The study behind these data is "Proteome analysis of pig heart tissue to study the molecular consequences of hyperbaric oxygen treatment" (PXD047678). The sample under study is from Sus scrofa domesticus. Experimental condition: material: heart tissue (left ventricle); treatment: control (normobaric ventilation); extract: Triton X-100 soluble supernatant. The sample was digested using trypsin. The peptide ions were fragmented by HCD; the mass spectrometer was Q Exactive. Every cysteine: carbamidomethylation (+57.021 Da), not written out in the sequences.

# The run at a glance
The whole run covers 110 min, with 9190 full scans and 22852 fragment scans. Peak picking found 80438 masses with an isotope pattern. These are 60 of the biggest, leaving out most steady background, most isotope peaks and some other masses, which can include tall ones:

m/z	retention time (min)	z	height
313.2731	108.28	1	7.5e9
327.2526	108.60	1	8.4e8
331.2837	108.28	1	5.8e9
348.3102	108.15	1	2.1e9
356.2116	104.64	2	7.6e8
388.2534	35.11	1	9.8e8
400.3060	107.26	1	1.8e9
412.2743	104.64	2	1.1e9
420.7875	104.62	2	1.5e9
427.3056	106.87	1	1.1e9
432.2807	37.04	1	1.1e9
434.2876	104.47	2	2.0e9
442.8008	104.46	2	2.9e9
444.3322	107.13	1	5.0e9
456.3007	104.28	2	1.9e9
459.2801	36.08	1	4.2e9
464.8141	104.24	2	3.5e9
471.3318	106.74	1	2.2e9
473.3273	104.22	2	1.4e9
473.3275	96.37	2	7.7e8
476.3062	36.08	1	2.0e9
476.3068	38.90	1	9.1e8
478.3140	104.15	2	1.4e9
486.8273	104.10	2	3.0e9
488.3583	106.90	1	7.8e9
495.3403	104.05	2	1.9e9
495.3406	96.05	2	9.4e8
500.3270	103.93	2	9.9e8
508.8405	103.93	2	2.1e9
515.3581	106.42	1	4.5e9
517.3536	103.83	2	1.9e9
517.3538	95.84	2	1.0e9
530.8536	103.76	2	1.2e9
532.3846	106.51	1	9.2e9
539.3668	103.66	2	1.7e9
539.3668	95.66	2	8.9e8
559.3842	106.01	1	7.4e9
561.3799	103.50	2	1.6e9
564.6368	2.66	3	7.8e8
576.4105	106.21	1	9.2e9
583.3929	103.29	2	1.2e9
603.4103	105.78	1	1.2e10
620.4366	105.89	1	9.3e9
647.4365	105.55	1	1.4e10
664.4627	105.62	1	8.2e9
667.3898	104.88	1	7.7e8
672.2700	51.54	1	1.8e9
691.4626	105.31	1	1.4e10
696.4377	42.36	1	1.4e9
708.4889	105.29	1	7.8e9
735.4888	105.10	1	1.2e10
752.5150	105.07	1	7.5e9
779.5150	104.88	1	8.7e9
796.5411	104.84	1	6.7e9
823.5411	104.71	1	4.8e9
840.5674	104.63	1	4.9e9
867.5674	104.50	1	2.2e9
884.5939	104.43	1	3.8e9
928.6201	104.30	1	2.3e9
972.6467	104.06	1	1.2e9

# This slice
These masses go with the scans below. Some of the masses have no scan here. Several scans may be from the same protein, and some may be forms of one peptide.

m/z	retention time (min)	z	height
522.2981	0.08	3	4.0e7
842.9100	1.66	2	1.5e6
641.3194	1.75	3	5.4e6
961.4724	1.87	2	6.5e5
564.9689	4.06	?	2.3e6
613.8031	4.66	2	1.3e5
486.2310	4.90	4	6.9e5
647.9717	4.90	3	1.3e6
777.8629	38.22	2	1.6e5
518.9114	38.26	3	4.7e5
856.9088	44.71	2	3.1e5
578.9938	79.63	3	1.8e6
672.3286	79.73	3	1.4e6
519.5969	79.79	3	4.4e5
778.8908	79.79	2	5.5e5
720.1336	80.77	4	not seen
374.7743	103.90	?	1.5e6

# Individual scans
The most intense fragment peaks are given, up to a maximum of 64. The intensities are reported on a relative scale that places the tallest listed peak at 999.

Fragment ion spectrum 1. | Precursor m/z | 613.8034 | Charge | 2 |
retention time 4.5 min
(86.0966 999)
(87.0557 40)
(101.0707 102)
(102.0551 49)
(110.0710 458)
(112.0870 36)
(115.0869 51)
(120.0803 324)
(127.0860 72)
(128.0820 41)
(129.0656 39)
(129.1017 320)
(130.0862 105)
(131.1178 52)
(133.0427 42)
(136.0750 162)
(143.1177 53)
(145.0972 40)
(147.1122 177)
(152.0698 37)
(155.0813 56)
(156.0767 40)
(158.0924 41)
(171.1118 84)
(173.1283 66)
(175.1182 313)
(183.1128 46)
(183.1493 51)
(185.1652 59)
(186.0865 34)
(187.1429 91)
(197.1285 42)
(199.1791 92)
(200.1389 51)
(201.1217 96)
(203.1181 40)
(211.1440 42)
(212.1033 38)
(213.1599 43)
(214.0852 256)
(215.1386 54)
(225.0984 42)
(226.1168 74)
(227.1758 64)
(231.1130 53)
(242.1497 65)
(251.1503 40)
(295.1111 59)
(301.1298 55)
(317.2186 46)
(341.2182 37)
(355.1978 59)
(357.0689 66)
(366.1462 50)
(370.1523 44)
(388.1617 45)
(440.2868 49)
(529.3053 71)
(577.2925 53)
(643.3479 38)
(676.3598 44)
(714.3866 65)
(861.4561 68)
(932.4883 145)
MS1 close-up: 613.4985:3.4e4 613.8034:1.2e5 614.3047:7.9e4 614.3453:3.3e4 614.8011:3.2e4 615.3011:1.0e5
Candidates:
* FM(+15.99)AFANPLSGR | 99%
Source protein: Myozenin 2 (A0A4X1V397)
Annotation:
(86.0966 999) immonium L/I
(87.0557 40) immonium N
(101.0707 102) unassigned
(102.0551 49) unassigned
(110.0710 458) unassigned
(112.0870 36) immonium R-NH3
(115.0869 51) unassigned
(120.0803 324) immonium F
(127.0860 72) unassigned
(128.0820 41) unassigned
(129.0656 39) unassigned
(129.1017 320) unassigned
(130.0862 105) unassigned
(131.1178 52) unassigned
(133.0427 42) unassigned
(136.0750 162) unassigned
(143.1177 53) unassigned
(145.0972 40) unassigned
(147.1122 177) unassigned
(152.0698 37) unassigned
(155.0813 56) unassigned
(156.0767 40) unassigned
(158.0924 41) y1-NH3
(171.1118 84) unassigned
(173.1283 66) unassigned
(175.1182 313) y1
(183.1128 46) unassigned
(183.1493 51) unassigned
(185.1652 59) unassigned
(186.0865 34) unassigned
(187.1429 91) unassigned
(197.1285 42) unassigned
(199.1791 92) unassigned
(200.1389 51) unassigned
(201.1217 96) unassigned
(203.1181 40) unassigned
(211.1440 42) unassigned
(212.1033 38) unassigned
(213.1599 43) unassigned
(214.0852 256) unassigned
(215.1386 54) unassigned
(225.0984 42) unassigned
(226.1168 74) unassigned
(227.1758 64) unassigned
(231.1130 53) b2-CH4SO
(242.1497 65) unassigned
(251.1503 40) unassigned
(295.1111 59) b2
(301.1298 55) unassigned
(317.2186 46) unassigned
(341.2182 37) unassigned
(355.1978 59) internal PLSG
(357.0689 66) unassigned
(366.1462 50) b3
(370.1523 44) unassigned
(388.1617 45) unassigned
(440.2868 49) unassigned
(529.3053 71) y5
(577.2925 53) unassigned
(643.3479 38) y6
(676.3598 44) unassigned
(714.3866 65) y7
(861.4561 68) y8
(932.4883 145) y9

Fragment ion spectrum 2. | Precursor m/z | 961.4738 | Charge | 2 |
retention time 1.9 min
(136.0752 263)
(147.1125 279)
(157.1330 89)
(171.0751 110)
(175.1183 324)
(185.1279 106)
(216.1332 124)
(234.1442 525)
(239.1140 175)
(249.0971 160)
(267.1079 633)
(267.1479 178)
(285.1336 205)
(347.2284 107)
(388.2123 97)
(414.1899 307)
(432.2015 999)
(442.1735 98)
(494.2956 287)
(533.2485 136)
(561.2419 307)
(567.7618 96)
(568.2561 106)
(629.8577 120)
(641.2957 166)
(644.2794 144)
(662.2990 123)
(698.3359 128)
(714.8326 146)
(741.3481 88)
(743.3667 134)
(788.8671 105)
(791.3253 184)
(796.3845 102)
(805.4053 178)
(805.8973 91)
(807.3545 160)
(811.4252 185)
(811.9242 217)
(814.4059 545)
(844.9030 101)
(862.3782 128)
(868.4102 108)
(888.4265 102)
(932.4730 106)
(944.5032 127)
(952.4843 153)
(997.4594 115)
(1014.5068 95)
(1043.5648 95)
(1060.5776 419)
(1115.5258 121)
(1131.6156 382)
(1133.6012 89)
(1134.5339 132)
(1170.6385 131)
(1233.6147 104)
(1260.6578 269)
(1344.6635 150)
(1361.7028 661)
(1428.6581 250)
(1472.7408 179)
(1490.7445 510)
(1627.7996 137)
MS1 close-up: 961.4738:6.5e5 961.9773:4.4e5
Candidates:
* FFHETEAPRPTDFLSK | 99%
Source protein: NADH dehydrogenase [ubiquinone] 1 alpha subcomplex subunit 6 (A0A8D1W6V0)
Annotation:
(136.0752 263) unassigned
(147.1125 279) y1
(157.1330 89) unassigned
(171.0751 110) unassigned
(175.1183 324) unassigned
(185.1279 106) unassigned
(216.1332 124) y2-H2O
(234.1442 525) y2
(239.1140 175) internal HE-CO
(249.0971 160) internal HE-H2O
(267.1079 633) internal HE
(267.1479 178) a2
(285.1336 205) internal FH
(347.2284 107) y3
(388.2123 97) unassigned
(414.1899 307) b3-H2O
(432.2015 999) b3
(442.1735 98) unassigned
(494.2956 287) y4
(533.2485 136) a4
(561.2419 307) b4
(567.7618 96) unassigned
(568.2561 106) unassigned
(629.8577 120) unassigned
(641.2957 166) unassigned
(644.2794 144) b5-H2O
(662.2990 123) b5
(698.3359 128) unassigned
(714.8326 146) b12++
(741.3481 88) unassigned
(743.3667 134) unassigned
(788.8671 105) unassigned
(791.3253 184) b6
(796.3845 102) unassigned
(805.4053 178) y14-H2O++
(805.8973 91) y14-NH3++
(807.3545 160) unassigned
(811.4252 185) unassigned
(811.9242 217) unassigned
(814.4059 545) y14++
(844.9030 101) b14++
(862.3782 128) b7
(868.4102 108) unassigned
(888.4265 102) b15++
(932.4730 106) unassigned
(944.5032 127) unassigned
(952.4843 153) unassigned
(997.4594 115) unassigned
(1014.5068 95) unassigned
(1043.5648 95) unassigned
(1060.5776 419) y9
(1115.5258 121) b9
(1131.6156 382) y10
(1133.6012 89) unassigned
(1134.5339 132) unassigned
(1170.6385 131) unassigned
(1233.6147 104) unassigned
(1260.6578 269) y11
(1344.6635 150) y12-NH3
(1361.7028 661) y12
(1428.6581 250) b12
(1472.7408 179) y13-H2O
(1490.7445 510) y13
(1627.7996 137) y14

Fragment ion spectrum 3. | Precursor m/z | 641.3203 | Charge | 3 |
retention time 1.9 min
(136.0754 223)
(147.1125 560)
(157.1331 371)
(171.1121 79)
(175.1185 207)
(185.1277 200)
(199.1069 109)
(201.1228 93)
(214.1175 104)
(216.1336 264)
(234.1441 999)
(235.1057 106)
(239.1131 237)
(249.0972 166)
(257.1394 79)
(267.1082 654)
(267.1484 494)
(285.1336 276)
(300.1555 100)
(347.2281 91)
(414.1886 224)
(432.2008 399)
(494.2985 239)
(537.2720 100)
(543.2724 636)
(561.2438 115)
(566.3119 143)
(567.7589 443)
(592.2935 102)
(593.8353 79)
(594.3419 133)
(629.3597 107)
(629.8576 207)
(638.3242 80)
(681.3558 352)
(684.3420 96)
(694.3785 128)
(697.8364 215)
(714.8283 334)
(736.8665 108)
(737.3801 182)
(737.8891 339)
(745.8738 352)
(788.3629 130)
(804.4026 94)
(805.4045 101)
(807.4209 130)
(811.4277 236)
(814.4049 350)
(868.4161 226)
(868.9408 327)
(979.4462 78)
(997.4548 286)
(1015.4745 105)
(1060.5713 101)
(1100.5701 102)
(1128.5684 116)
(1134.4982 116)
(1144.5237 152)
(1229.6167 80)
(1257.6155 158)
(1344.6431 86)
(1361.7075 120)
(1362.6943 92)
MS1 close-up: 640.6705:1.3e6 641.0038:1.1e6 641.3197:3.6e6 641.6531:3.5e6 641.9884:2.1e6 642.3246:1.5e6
Same neutral mass as scan 2, at another charge and at about the same time. The peaks in common include scan 2's b12++, y1, y2, y3, y4, y9, y12 and y14++.
Candidates:
* FFHETEAPRPTDFLSK | 99%
Source protein: NADH dehydrogenase [ubiquinone] 1 alpha subcomplex subunit 6 (A0A8D1W6V0)
Annotation:
(136.0754 223) unassigned
(147.1125 560) y1
(157.1331 371) unassigned
(171.1121 79) internal PT-CO
(175.1185 207) unassigned
(185.1277 200) unassigned
(199.1069 109) internal PT
(201.1228 93) internal LS
(214.1175 104) unassigned
(216.1336 264) y2-H2O
(234.1441 999) y2
(235.1057 106) unassigned
(239.1131 237) internal HE-CO
(249.0972 166) internal HE-H2O
(257.1394 79) internal FH-CO
(267.1082 654) internal HE
(267.1484 494) a2
(285.1336 276) internal FH
(300.1555 100) unassigned
(347.2281 91) y3
(414.1886 224) b3-H2O
(432.2008 399) b3
(494.2985 239) y4
(537.2720 100) unassigned
(543.2724 636) y14+++
(561.2438 115) b4
(566.3119 143) y10++
(567.7589 443) unassigned
(592.2935 102) y5-NH3
(593.8353 79) unassigned
(594.3419 133) unassigned
(629.3597 107) unassigned
(629.8576 207) unassigned
(638.3242 80) unassigned
(681.3558 352) y12++
(684.3420 96) unassigned
(694.3785 128) unassigned
(697.8364 215) unassigned
(714.8283 334) b12++
(736.8665 108) y13-H2O++
(737.3801 182) unassigned
(737.8891 339) unassigned
(745.8738 352) y13++
(788.3629 130) b13++
(804.4026 94) unassigned
(805.4045 101) y14-H2O++
(807.4209 130) y7
(811.4277 236) unassigned
(814.4049 350) y14++
(868.4161 226) unassigned
(868.9408 327) unassigned
(979.4462 78) unassigned
(997.4548 286) unassigned
(1015.4745 105) unassigned
(1060.5713 101) y9
(1100.5701 102) unassigned
(1128.5684 116) unassigned
(1134.4982 116) unassigned
(1144.5237 152) unassigned
(1229.6167 80) unassigned
(1257.6155 158) unassigned
(1344.6431 86) unassigned
(1361.7075 120) y12
(1362.6943 92) unassigned

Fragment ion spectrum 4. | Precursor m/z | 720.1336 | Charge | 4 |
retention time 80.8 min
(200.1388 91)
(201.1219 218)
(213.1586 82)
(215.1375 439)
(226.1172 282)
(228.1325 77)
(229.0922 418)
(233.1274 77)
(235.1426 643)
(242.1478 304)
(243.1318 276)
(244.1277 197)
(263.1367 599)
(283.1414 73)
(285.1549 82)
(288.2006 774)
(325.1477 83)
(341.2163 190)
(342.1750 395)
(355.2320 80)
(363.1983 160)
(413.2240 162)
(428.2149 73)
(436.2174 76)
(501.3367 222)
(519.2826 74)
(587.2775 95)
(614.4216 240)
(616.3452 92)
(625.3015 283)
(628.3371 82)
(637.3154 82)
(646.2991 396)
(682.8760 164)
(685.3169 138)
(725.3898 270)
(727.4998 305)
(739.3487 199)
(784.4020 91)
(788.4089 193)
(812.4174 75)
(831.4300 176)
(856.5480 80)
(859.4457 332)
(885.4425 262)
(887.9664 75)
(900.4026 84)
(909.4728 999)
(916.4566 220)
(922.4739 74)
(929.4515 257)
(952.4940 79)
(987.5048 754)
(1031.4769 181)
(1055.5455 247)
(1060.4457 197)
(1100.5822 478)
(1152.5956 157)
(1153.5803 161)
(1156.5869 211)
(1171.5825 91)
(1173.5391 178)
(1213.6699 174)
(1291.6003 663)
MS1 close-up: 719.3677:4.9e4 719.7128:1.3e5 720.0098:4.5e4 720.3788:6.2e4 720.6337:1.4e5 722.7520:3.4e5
Candidates:
* IENMEDKAELVLQVIDKPSPPQDIR | 90%
Source protein: Myosin-binding protein C, cardiac-type (A0A8D0VYE9)
Annotation:
(200.1388 91) unassigned
(201.1219 218) unassigned
(213.1586 82) unassigned
(215.1375 439) a2
(226.1172 282) unassigned
(228.1325 77) unassigned
(229.0922 418) unassigned
(233.1274 77) unassigned
(235.1426 643) unassigned
(242.1478 304) unassigned
(243.1318 276) b2
(244.1277 197) unassigned
(263.1367 599) unassigned
(283.1414 73) unassigned
(285.1549 82) unassigned
(288.2006 774) y2
(325.1477 83) unassigned
(341.2163 190) internal VLQ
(342.1750 395) unassigned
(355.2320 80) unassigned
(363.1983 160) y6++
(413.2240 162) unassigned
(428.2149 73) unassigned
(436.2174 76) unassigned
(501.3367 222) unassigned
(519.2826 74) y9++
(587.2775 95) b10++
(614.4216 240) unassigned
(616.3452 92) unassigned
(625.3015 283) unassigned
(628.3371 82) y5
(637.3154 82) unassigned
(646.2991 396) unassigned
(682.8760 164) y12++
(685.3169 138) unassigned
(725.3898 270) y6
(727.4998 305) unassigned
(739.3487 199) unassigned
(784.4020 91) unassigned
(788.4089 193) unassigned
(812.4174 75) y7
(831.4300 176) unassigned
(856.5480 80) unassigned
(859.4457 332) unassigned
(885.4425 262) unassigned
(887.9664 75) unassigned
(900.4026 84) unassigned
(909.4728 999) y8
(916.4566 220) unassigned
(922.4739 74) unassigned
(929.4515 257) unassigned
(952.4940 79) unassigned
(987.5048 754) unassigned
(1031.4769 181) unassigned
(1055.5455 247) unassigned
(1060.4457 197) b9
(1100.5822 478) unassigned
(1152.5956 157) y10
(1153.5803 161) unassigned
(1156.5869 211) unassigned
(1171.5825 91) unassigned
(1173.5391 178) b10
(1213.6699 174) unassigned
(1291.6003 663) unassigned

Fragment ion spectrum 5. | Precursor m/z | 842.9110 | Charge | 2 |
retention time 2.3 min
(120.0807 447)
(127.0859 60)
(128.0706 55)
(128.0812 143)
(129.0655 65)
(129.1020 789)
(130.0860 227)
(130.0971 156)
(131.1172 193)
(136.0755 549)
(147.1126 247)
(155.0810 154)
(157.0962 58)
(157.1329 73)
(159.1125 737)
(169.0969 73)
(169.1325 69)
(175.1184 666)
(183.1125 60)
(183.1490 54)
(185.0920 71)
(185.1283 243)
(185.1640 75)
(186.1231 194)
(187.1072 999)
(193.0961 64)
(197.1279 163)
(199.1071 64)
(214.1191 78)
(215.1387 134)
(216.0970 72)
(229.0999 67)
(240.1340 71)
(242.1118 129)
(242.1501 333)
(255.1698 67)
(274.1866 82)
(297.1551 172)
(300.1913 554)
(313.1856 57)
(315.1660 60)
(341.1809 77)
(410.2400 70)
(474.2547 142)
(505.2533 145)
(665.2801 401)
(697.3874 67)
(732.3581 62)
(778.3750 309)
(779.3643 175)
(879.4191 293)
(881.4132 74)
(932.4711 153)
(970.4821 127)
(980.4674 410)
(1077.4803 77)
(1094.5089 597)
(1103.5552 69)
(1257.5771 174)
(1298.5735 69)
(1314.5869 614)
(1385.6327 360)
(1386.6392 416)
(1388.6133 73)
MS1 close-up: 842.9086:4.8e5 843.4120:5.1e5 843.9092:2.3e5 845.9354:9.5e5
Candidates:
* SVIAGYNTTLCCAVR | 99%
Source protein: Myosin-binding protein C, cardiac-type (A0A8D0VYE9)
Annotation:
(120.0807 447) unassigned
(127.0859 60) unassigned
(128.0706 55) unassigned
(128.0812 143) unassigned
(129.0655 65) internal AG
(129.1020 789) unassigned
(130.0860 227) unassigned
(130.0971 156) unassigned
(131.1172 193) unassigned
(136.0755 549) immonium Y
(147.1126 247) unassigned
(155.0810 154) unassigned
(157.0962 58) unassigned
(157.1329 73) internal IA-CO
(159.1125 737) a2
(169.0969 73) b2-H2O
(169.1325 69) unassigned
(175.1184 666) y1
(183.1125 60) unassigned
(183.1490 54) unassigned
(185.0920 71) unassigned
(185.1283 243) internal IA
(185.1640 75) unassigned
(186.1231 194) unassigned
(187.1072 999) b2
(193.0961 64) unassigned
(197.1279 163) internal TL-H2O
(199.1071 64) unassigned
(214.1191 78) unassigned
(215.1387 134) internal TL
(216.0970 72) internal NT
(229.0999 67) unassigned
(240.1340 71) unassigned
(242.1118 129) unassigned
(242.1501 333) internal IAG
(255.1698 67) unassigned
(274.1866 82) y2
(297.1551 172) unassigned
(300.1913 554) b3
(313.1856 57) unassigned
(315.1660 60) unassigned
(341.1809 77) unassigned
(410.2400 70) b5-H2O
(474.2547 142) unassigned
(505.2533 145) y4
(665.2801 401) y5
(697.3874 67) unassigned
(732.3581 62) unassigned
(778.3750 309) y6
(779.3643 175) unassigned
(879.4191 293) y7
(881.4132 74) unassigned
(932.4711 153) unassigned
(970.4821 127) unassigned
(980.4674 410) y8
(1077.4803 77) y9-NH3
(1094.5089 597) y9
(1103.5552 69) unassigned
(1257.5771 174) y10
(1298.5735 69) unassigned
(1314.5869 614) y11
(1385.6327 360) y12
(1386.6392 416) y12 isotope
(1388.6133 73) unassigned

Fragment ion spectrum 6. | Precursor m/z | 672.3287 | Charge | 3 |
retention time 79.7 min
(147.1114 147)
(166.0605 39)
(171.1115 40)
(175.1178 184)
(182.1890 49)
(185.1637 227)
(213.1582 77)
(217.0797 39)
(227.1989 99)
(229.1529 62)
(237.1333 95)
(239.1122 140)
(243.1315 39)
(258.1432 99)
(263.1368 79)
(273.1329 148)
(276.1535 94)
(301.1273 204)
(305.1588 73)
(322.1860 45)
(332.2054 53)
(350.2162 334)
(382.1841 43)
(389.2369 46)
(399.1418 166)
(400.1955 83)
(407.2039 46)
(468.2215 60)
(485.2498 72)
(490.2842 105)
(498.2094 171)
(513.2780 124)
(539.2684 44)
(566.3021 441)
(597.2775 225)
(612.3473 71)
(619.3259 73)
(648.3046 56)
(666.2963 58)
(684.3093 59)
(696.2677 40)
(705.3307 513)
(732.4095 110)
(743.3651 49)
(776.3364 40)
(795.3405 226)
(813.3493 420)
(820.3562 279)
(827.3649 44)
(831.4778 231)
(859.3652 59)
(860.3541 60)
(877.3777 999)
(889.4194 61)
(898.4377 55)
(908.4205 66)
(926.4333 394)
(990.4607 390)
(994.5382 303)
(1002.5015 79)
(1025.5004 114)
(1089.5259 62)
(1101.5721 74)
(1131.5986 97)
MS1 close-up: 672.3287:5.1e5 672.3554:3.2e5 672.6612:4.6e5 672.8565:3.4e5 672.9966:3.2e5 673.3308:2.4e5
Candidates:
* THCVVSELVIGN(+0.98)GYYFR | 99%
Source protein: Myosin-binding protein C, cardiac-type (A0A8D0VYE9)
Annotation:
(147.1114 147) unassigned
(166.0605 39) unassigned
(171.1115 40) internal IG
(175.1178 184) y1
(182.1890 49) unassigned
(185.1637 227) internal LV-CO
(213.1582 77) internal LV
(217.0797 39) internal SE
(227.1989 99) unassigned
(229.1529 62) unassigned
(237.1333 95) unassigned
(239.1122 140) b2
(243.1315 39) internal EL
(258.1432 99) unassigned
(263.1368 79) unassigned
(273.1329 148) unassigned
(276.1535 94) unassigned
(301.1273 204) unassigned
(305.1588 73) y2-NH3
(322.1860 45) y2
(332.2054 53) unassigned
(350.2162 334) unassigned
(382.1841 43) unassigned
(389.2369 46) unassigned
(399.1418 166) b3
(400.1955 83) unassigned
(407.2039 46) unassigned
(468.2215 60) y3-NH3
(485.2498 72) y3
(490.2842 105) unassigned
(498.2094 171) b4
(513.2780 124) unassigned
(539.2684 44) unassigned
(566.3021 441) unassigned
(597.2775 225) b5
(612.3473 71) unassigned
(619.3259 73) unassigned
(648.3046 56) y4
(666.2963 58) b6-H2O
(684.3093 59) b6
(696.2677 40) unassigned
(705.3307 513) y5
(732.4095 110) unassigned
(743.3651 49) unassigned
(776.3364 40) unassigned
(795.3405 226) b7-H2O
(813.3493 420) b7
(820.3562 279) y6
(827.3649 44) unassigned
(831.4778 231) unassigned
(859.3652 59) unassigned
(860.3541 60) y7-NH3
(877.3777 999) y7
(889.4194 61) unassigned
(898.4377 55) a8
(908.4205 66) b8-H2O
(926.4333 394) b8
(990.4607 390) y8
(994.5382 303) unassigned
(1002.5015 79) unassigned
(1025.5004 114) b9
(1089.5259 62) y9
(1101.5721 74) unassigned
(1131.5986 97) unassigned

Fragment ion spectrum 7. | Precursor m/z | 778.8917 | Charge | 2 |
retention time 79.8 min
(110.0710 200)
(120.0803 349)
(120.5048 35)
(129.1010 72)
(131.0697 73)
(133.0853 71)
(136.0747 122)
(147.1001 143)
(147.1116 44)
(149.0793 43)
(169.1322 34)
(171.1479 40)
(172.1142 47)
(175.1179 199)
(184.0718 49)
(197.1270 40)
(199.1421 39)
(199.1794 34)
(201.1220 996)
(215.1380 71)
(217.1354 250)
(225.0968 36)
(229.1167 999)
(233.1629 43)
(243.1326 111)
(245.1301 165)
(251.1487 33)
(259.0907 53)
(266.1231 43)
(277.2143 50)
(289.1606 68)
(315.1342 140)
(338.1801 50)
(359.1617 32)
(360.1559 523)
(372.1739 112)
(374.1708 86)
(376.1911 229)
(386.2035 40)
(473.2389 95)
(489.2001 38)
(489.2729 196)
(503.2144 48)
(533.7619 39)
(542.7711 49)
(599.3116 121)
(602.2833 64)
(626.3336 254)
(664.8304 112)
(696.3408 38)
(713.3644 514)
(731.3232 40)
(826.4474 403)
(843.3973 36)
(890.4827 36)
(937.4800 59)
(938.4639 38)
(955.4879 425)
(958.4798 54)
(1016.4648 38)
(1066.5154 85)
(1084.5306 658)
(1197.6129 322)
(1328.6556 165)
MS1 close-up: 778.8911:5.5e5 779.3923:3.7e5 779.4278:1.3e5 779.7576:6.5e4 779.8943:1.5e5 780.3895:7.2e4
Candidates:
* DIMLEELSHLSNR | 99%
Source protein: Myozenin 2 (A0A4X1V397)
Annotation:
(110.0710 200) immonium H
(120.0803 349) unassigned
(120.5048 35) unassigned
(129.1010 72) unassigned
(131.0697 73) unassigned
(133.0853 71) unassigned
(136.0747 122) unassigned
(147.1001 143) unassigned
(147.1116 44) unassigned
(149.0793 43) unassigned
(169.1322 34) unassigned
(171.1479 40) unassigned
(172.1142 47) unassigned
(175.1179 199) y1
(184.0718 49) unassigned
(197.1270 40) unassigned
(199.1421 39) unassigned
(199.1794 34) unassigned
(201.1220 996) a2
(215.1380 71) internal LE-CO
(217.1354 250) internal IM-CO
(225.0968 36) internal SH
(229.1167 999) b2
(233.1629 43) unassigned
(243.1326 111) internal LE
(245.1301 165) internal IM
(251.1487 33) internal HL
(259.0907 53) internal EE
(266.1231 43) unassigned
(277.2143 50) unassigned
(289.1606 68) y2
(315.1342 140) unassigned
(338.1801 50) internal LSH
(359.1617 32) y3-NH3
(360.1559 523) b3
(372.1739 112) internal LEE
(374.1708 86) internal MLE
(376.1911 229) y3
(386.2035 40) unassigned
(473.2389 95) b4
(489.2001 38) unassigned
(489.2729 196) y4
(503.2144 48) internal MLEE
(533.7619 39) y9-H2O++
(542.7711 49) y9++
(599.3116 121) y10++
(602.2833 64) b5
(626.3336 254) y5
(664.8304 112) y11++
(696.3408 38) y6-NH3
(713.3644 514) y6
(731.3232 40) b6
(826.4474 403) y7
(843.3973 36) unassigned
(890.4827 36) unassigned
(937.4800 59) y8-H2O
(938.4639 38) y8-NH3
(955.4879 425) y8
(958.4798 54) unassigned
(1016.4648 38) unassigned
(1066.5154 85) y9-H2O
(1084.5306 658) y9
(1197.6129 322) y10
(1328.6556 165) y11

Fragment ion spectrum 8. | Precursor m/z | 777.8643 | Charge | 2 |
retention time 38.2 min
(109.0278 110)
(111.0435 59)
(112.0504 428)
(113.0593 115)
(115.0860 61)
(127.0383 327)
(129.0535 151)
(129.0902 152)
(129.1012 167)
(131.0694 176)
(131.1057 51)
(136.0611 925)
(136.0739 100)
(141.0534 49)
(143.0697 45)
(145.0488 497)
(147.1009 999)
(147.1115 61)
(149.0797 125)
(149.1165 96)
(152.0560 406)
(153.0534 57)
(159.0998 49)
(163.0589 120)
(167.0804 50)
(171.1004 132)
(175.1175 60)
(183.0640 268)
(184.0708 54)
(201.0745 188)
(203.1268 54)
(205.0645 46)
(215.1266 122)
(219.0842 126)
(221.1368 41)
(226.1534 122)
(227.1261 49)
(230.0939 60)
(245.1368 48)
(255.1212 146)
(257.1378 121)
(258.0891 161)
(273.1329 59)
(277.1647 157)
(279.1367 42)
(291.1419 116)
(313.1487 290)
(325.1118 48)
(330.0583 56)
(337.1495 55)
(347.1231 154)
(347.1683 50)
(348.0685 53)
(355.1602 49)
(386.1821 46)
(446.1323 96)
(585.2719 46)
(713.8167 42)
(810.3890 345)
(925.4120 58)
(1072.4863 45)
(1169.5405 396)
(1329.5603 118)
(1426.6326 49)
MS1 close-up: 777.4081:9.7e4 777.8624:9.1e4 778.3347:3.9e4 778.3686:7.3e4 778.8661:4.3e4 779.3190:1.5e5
Candidates:
* KPCPFDGGVYVCR | 90%
Source protein: Myosin-binding protein C, cardiac-type (A0A8D0VYE9)
Annotation:
(109.0278 110) unassigned
(111.0435 59) unassigned
(112.0504 428) unassigned
(113.0593 115) unassigned
(115.0860 61) unassigned
(127.0383 327) unassigned
(129.0535 151) unassigned
(129.0902 152) unassigned
(129.1012 167) unassigned
(131.0694 176) unassigned
(131.1057 51) unassigned
(136.0611 925) unassigned
(136.0739 100) immonium Y
(141.0534 49) unassigned
(143.0697 45) unassigned
(145.0488 497) unassigned
(147.1009 999) unassigned
(147.1115 61) unassigned
(149.0797 125) unassigned
(149.1165 96) unassigned
(152.0560 406) unassigned
(153.0534 57) unassigned
(159.0998 49) unassigned
(163.0589 120) unassigned
(167.0804 50) unassigned
(171.1004 132) unassigned
(175.1175 60) y1
(183.0640 268) unassigned
(184.0708 54) unassigned
(201.0745 188) unassigned
(203.1268 54) unassigned
(205.0645 46) unassigned
(215.1266 122) unassigned
(219.0842 126) unassigned
(221.1368 41) unassigned
(226.1534 122) b2
(227.1261 49) unassigned
(230.0939 60) unassigned
(245.1368 48) unassigned
(255.1212 146) unassigned
(257.1378 121) unassigned
(258.0891 161) unassigned
(273.1329 59) unassigned
(277.1647 157) unassigned
(279.1367 42) unassigned
(291.1419 116) unassigned
(313.1487 290) unassigned
(325.1118 48) unassigned
(330.0583 56) unassigned
(337.1495 55) unassigned
(347.1231 154) unassigned
(347.1683 50) unassigned
(348.0685 53) unassigned
(355.1602 49) unassigned
(386.1821 46) b3
(446.1323 96) unassigned
(585.2719 46) y10++
(713.8167 42) y12++
(810.3890 345) y7
(925.4120 58) y8
(1072.4863 45) y9
(1169.5405 396) y10
(1329.5603 118) y11
(1426.6326 49) y12

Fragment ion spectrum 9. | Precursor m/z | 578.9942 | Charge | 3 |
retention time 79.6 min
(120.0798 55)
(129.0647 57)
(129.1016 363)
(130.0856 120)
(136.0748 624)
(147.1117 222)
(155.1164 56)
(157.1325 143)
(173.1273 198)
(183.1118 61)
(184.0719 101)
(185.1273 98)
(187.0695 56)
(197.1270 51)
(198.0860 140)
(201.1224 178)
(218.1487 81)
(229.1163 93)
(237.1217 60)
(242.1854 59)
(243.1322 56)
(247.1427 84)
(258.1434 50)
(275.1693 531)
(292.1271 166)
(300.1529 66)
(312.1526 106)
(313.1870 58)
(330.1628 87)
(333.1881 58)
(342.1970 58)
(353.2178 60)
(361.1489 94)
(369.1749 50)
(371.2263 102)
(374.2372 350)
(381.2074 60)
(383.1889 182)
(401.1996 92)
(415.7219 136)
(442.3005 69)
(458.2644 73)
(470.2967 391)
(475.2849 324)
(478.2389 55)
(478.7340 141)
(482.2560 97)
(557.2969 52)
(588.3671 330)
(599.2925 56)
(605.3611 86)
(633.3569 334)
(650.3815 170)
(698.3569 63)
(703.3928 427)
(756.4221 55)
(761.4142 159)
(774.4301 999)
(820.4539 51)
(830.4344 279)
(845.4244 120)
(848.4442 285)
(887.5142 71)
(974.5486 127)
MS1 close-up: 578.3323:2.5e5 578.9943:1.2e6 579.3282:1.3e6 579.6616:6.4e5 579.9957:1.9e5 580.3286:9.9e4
Candidates:
* KLEVYQSIADLTVGAK | 99%
Source protein: Myosin-binding protein C, cardiac-type (A0A8D0VYE9)
Annotation:
(120.0798 55) unassigned
(129.0647 57) internal GA
(129.1016 363) y1-H2O
(130.0856 120) y1-NH3
(136.0748 624) immonium Y
(147.1117 222) y1
(155.1164 56) unassigned
(157.1325 143) internal IA-CO
(173.1273 198) unassigned
(183.1118 61) unassigned
(184.0719 101) unassigned
(185.1273 98) internal IA
(187.0695 56) internal AD
(197.1270 51) unassigned
(198.0860 140) unassigned
(201.1224 178) y2-NH3
(218.1487 81) y2
(229.1163 93) internal EV
(237.1217 60) unassigned
(242.1854 59) b2
(243.1322 56) internal LE
(247.1427 84) unassigned
(258.1434 50) y3-NH3
(275.1693 531) y3
(292.1271 166) internal YQ
(300.1529 66) internal IAD
(312.1526 106) internal DLT-H2O
(313.1870 58) unassigned
(330.1628 87) internal DLT
(333.1881 58) unassigned
(342.1970 58) internal LEV
(353.2178 60) b3-H2O
(361.1489 94) unassigned
(369.1749 50) unassigned
(371.2263 102) b3
(374.2372 350) y4
(381.2074 60) b6++
(383.1889 182) unassigned
(401.1996 92) internal ADLT
(415.7219 136) b7-H2O++
(442.3005 69) a4
(458.2644 73) unassigned
(470.2967 391) b4
(475.2849 324) y5
(478.2389 55) unassigned
(478.7340 141) unassigned
(482.2560 97) unassigned
(557.2969 52) unassigned
(588.3671 330) y6
(599.2925 56) unassigned
(605.3611 86) a5
(633.3569 334) b5
(650.3815 170) unassigned
(698.3569 63) unassigned
(703.3928 427) y7
(756.4221 55) y8-H2O
(761.4142 159) b6
(774.4301 999) y8
(820.4539 51) a7
(830.4344 279) b7-H2O
(845.4244 120) unassigned
(848.4442 285) b7
(887.5142 71) y9
(974.5486 127) y10

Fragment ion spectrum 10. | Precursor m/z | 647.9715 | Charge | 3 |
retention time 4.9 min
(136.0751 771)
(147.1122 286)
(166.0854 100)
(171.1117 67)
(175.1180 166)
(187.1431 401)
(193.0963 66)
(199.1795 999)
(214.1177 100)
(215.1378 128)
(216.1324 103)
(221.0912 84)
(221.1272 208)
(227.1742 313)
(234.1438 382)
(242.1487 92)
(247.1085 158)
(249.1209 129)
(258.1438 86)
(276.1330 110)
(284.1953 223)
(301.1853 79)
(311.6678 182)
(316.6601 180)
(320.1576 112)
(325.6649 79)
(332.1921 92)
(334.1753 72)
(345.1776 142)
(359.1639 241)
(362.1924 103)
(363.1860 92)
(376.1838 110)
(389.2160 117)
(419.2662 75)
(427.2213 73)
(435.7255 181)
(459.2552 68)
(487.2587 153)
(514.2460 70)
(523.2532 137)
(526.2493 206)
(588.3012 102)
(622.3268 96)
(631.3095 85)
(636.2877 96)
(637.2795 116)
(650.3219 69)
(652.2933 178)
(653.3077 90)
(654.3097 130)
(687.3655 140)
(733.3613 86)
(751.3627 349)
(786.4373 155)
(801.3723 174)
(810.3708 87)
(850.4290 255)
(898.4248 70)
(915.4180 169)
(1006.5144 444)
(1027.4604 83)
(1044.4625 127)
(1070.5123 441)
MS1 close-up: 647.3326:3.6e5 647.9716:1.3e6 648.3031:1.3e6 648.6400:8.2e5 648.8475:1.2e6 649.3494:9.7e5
Candidates:
* RSDKYTFENFQYESK | 99%
Source protein: Myozenin 2 (A0A4X1V397)
Annotation:
(136.0751 771) immonium Y
(147.1122 286) y1
(166.0854 100) unassigned
(171.1117 67) unassigned
(175.1180 166) unassigned
(187.1431 401) unassigned
(193.0963 66) unassigned
(199.1795 999) unassigned
(214.1177 100) unassigned
(215.1378 128) unassigned
(216.1324 103) y2-H2O
(221.0912 84) unassigned
(221.1272 208) unassigned
(227.1742 313) unassigned
(234.1438 382) y2
(242.1487 92) unassigned
(247.1085 158) unassigned
(249.1209 129) unassigned
(258.1438 86) unassigned
(276.1330 110) unassigned
(284.1953 223) unassigned
(301.1853 79) unassigned
(311.6678 182) unassigned
(316.6601 180) b5-H2O++
(320.1576 112) unassigned
(325.6649 79) b5++
(332.1921 92) unassigned
(334.1753 72) unassigned
(345.1776 142) y3-H2O
(359.1639 241) b3
(362.1924 103) unassigned
(363.1860 92) y3
(376.1838 110) b6++
(389.2160 117) unassigned
(419.2662 75) unassigned
(427.2213 73) unassigned
(435.7255 181) unassigned
(459.2552 68) unassigned
(487.2587 153) b4
(514.2460 70) b8++
(523.2532 137) unassigned
(526.2493 206) y4
(588.3012 102) unassigned
(622.3268 96) a5
(631.3095 85) unassigned
(636.2877 96) y5-H2O
(637.2795 116) y5-NH3
(650.3219 69) b5
(652.2933 178) unassigned
(653.3077 90) unassigned
(654.3097 130) y5
(687.3655 140) unassigned
(733.3613 86) b6-H2O
(751.3627 349) b6
(786.4373 155) unassigned
(801.3723 174) y6
(810.3708 87) unassigned
(850.4290 255) unassigned
(898.4248 70) b7
(915.4180 169) y7
(1006.5144 444) unassigned
(1027.4604 83) unassigned
(1044.4625 127) y8
(1070.5123 441) unassigned

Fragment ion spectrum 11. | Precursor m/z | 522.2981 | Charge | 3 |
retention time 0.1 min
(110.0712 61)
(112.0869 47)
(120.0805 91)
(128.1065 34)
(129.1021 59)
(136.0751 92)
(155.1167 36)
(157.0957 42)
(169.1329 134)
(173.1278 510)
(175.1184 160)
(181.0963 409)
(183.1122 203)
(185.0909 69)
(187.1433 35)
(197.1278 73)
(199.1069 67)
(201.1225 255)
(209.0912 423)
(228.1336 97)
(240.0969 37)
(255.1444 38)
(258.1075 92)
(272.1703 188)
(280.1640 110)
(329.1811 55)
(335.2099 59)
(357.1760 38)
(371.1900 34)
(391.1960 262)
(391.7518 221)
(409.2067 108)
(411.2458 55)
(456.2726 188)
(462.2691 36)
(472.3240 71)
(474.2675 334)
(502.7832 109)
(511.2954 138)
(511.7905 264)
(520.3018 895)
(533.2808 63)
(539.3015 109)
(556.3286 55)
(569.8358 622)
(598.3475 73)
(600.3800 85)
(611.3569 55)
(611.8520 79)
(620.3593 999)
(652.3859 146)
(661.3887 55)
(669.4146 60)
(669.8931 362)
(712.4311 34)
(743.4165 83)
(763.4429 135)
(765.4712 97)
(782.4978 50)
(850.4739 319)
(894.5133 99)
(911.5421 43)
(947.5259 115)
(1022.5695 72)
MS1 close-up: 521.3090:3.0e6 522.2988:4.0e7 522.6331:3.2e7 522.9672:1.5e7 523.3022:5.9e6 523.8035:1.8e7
Candidates:
* EPVTVQEILQRPR | 99%
Source protein: Myosin-binding protein C, cardiac-type (A0A8D0VYE9)
Annotation:
(110.0712 61) unassigned
(112.0869 47) immonium R-NH3
(120.0805 91) unassigned
(128.1065 34) unassigned
(129.1021 59) unassigned
(136.0751 92) unassigned
(155.1167 36) unassigned
(157.0957 42) unassigned
(169.1329 134) internal PV-CO
(173.1278 510) internal VT-CO
(175.1184 160) y1
(181.0963 409) unassigned
(183.1122 203) internal VT-H2O
(185.0909 69) unassigned
(187.1433 35) unassigned
(197.1278 73) internal PV
(199.1069 67) a2
(201.1225 255) internal VT
(209.0912 423) b2-H2O
(228.1336 97) internal VQ
(240.0969 37) internal QE-H2O
(255.1444 38) y2-NH3
(258.1075 92) internal QE
(272.1703 188) y2
(280.1640 110) unassigned
(329.1811 55) internal TVQ
(335.2099 59) y5++
(357.1760 38) internal VQE
(371.1900 34) internal QEI
(391.1960 262) unassigned
(391.7518 221) y6++
(409.2067 108) b4-H2O
(411.2458 55) y3-NH3
(456.2726 188) y7++
(462.2691 36) unassigned
(472.3240 71) unassigned
(474.2675 334) unassigned
(502.7832 109) unassigned
(511.2954 138) y8-H2O++
(511.7905 264) y8-NH3++
(520.3018 895) y8++
(533.2808 63) unassigned
(539.3015 109) y4-NH3
(556.3286 55) y4
(569.8358 622) y9++
(598.3475 73) unassigned
(600.3800 85) unassigned
(611.3569 55) y10-H2O++
(611.8520 79) y10-NH3++
(620.3593 999) y10++
(652.3859 146) y5-NH3
(661.3887 55) unassigned
(669.4146 60) y5
(669.8931 362) y11++
(712.4311 34) unassigned
(743.4165 83) unassigned
(763.4429 135) unassigned
(765.4712 97) y6-NH3
(782.4978 50) y6
(850.4739 319) unassigned
(894.5133 99) y7-NH3
(911.5421 43) y7
(947.5259 115) unassigned
(1022.5695 72) y8-NH3

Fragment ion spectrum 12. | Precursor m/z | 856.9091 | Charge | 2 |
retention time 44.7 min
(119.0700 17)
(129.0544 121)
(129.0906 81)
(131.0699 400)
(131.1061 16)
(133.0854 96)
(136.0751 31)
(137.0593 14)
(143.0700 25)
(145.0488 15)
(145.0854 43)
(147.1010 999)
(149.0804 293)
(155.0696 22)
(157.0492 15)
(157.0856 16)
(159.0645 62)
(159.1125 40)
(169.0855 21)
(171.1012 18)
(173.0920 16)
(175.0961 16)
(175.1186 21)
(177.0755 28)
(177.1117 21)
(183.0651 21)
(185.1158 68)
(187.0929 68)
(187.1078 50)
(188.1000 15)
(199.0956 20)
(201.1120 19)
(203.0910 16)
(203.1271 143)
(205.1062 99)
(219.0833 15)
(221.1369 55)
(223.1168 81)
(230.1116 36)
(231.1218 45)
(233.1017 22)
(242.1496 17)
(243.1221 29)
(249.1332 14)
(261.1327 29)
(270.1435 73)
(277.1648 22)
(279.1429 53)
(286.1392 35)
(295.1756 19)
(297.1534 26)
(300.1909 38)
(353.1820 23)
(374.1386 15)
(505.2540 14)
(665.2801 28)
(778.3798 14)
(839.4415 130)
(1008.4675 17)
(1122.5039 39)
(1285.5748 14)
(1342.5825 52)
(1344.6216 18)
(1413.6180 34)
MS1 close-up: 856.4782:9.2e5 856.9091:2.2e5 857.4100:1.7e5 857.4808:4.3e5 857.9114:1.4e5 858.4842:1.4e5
Candidates:
* SVIAGYNT(+27.99)TLCCAVR | 20%
* SVIAGYNTT(+27.99)LCCAVR | 20%
* another sequence or form | 60%
The doubt is over which residue is modified.
Source protein: Myosin-binding protein C, cardiac-type (A0A8D0VYE9), if the peptide is right
Annotation for the leading candidate:
(119.0700 17) unassigned
(129.0544 121) unassigned
(129.0906 81) unassigned
(131.0699 400) unassigned
(131.1061 16) unassigned
(133.0854 96) unassigned
(136.0751 31) immonium Y
(137.0593 14) unassigned
(143.0700 25) unassigned
(145.0488 15) unassigned
(145.0854 43) unassigned
(147.1010 999) unassigned
(149.0804 293) unassigned
(155.0696 22) unassigned
(157.0492 15) unassigned
(157.0856 16) unassigned
(159.0645 62) unassigned
(159.1125 40) a2
(169.0855 21) unassigned
(171.1012 18) unassigned
(173.0920 16) unassigned
(175.0961 16) unassigned
(175.1186 21) y1
(177.0755 28) unassigned
(177.1117 21) unassigned
(183.0651 21) unassigned
(185.1158 68) unassigned
(187.0929 68) unassigned
(187.1078 50) b2
(188.1000 15) unassigned
(199.0956 20) unassigned
(201.1120 19) unassigned
(203.0910 16) unassigned
(203.1271 143) unassigned
(205.1062 99) unassigned
(219.0833 15) unassigned
(221.1369 55) unassigned
(223.1168 81) unassigned
(230.1116 36) unassigned
(231.1218 45) unassigned
(233.1017 22) unassigned
(242.1496 17) unassigned
(243.1221 29) unassigned
(249.1332 14) unassigned
(261.1327 29) unassigned
(270.1435 73) unassigned
(277.1648 22) unassigned
(279.1429 53) unassigned
(286.1392 35) unassigned
(295.1756 19) unassigned
(297.1534 26) unassigned
(300.1909 38) b3
(353.1820 23) unassigned
(374.1386 15) unassigned
(505.2540 14) y4
(665.2801 28) y5
(778.3798 14) y6
(839.4415 130) unassigned
(1008.4675 17) y8
(1122.5039 39) y9
(1285.5748 14) y10
(1342.5825 52) y11
(1344.6216 18) unassigned
(1413.6180 34) y12

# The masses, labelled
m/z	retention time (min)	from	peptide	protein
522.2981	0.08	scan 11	EPVTVQEILQRPR	Myosin-binding protein C, cardiac-type (A0A8D0VYE9)
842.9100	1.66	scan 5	SVIAGYNTTLCCAVR	Myosin-binding protein C, cardiac-type (A0A8D0VYE9)
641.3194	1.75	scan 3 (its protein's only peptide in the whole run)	FFHETEAPRPTDFLSK	NADH dehydrogenase [ubiquinone] 1 alpha subcomplex subunit 6 (A0A8D1W6V0) (rests on one peptide)
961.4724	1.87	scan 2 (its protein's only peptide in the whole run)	FFHETEAPRPTDFLSK	NADH dehydrogenase [ubiquinone] 1 alpha subcomplex subunit 6 (A0A8D1W6V0) (rests on one peptide)
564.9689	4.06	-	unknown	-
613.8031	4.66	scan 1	FM(+15.99)AFANPLSGR	Myozenin 2 (A0A4X1V397)
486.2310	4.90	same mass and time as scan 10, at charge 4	RSDKYTFENFQYESK	Myozenin 2 (A0A4X1V397)
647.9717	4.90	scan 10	RSDKYTFENFQYESK	Myozenin 2 (A0A4X1V397)
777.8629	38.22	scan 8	KPCPFDGGVYVCR	Myosin-binding protein C, cardiac-type (A0A8D0VYE9)
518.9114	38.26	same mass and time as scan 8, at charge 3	KPCPFDGGVYVCR	Myosin-binding protein C, cardiac-type (A0A8D0VYE9)
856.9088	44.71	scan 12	SVIAGYNT(+27.99)TLCCAVR (only a guess)	Myosin-binding protein C, cardiac-type (A0A8D0VYE9), if the peptide is right
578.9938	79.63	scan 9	KLEVYQSIADLTVGAK	Myosin-binding protein C, cardiac-type (A0A8D0VYE9)
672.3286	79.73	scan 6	THCVVSELVIGN(+0.98)GYYFR	Myosin-binding protein C, cardiac-type (A0A8D0VYE9)
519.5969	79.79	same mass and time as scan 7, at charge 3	DIMLEELSHLSNR	Myozenin 2 (A0A4X1V397)
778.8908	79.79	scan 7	DIMLEELSHLSNR	Myozenin 2 (A0A4X1V397)
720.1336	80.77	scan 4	IENMEDKAELVLQVIDKPSPPQDIR	Myosin-binding protein C, cardiac-type (A0A8D0VYE9)
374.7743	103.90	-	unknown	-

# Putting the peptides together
- Scans 1, 7 and 10: 3 peptides of Myozenin 2 (A0A4X1V397). These scans cover residues 41-53, 64-78 and 230-240 of its 275 residues.
- Scans 4, 5, 6, 8, 9 and 11: 6 peptides of Myosin-binding protein C, cardiac-type (A0A8D0VYE9). These scans cover residues 696-711, 1142-1154, 1231-1255, 1304-1320, 1373-1387 and 1424-1436 of its 1457 residues. Scan 12 may belong here too.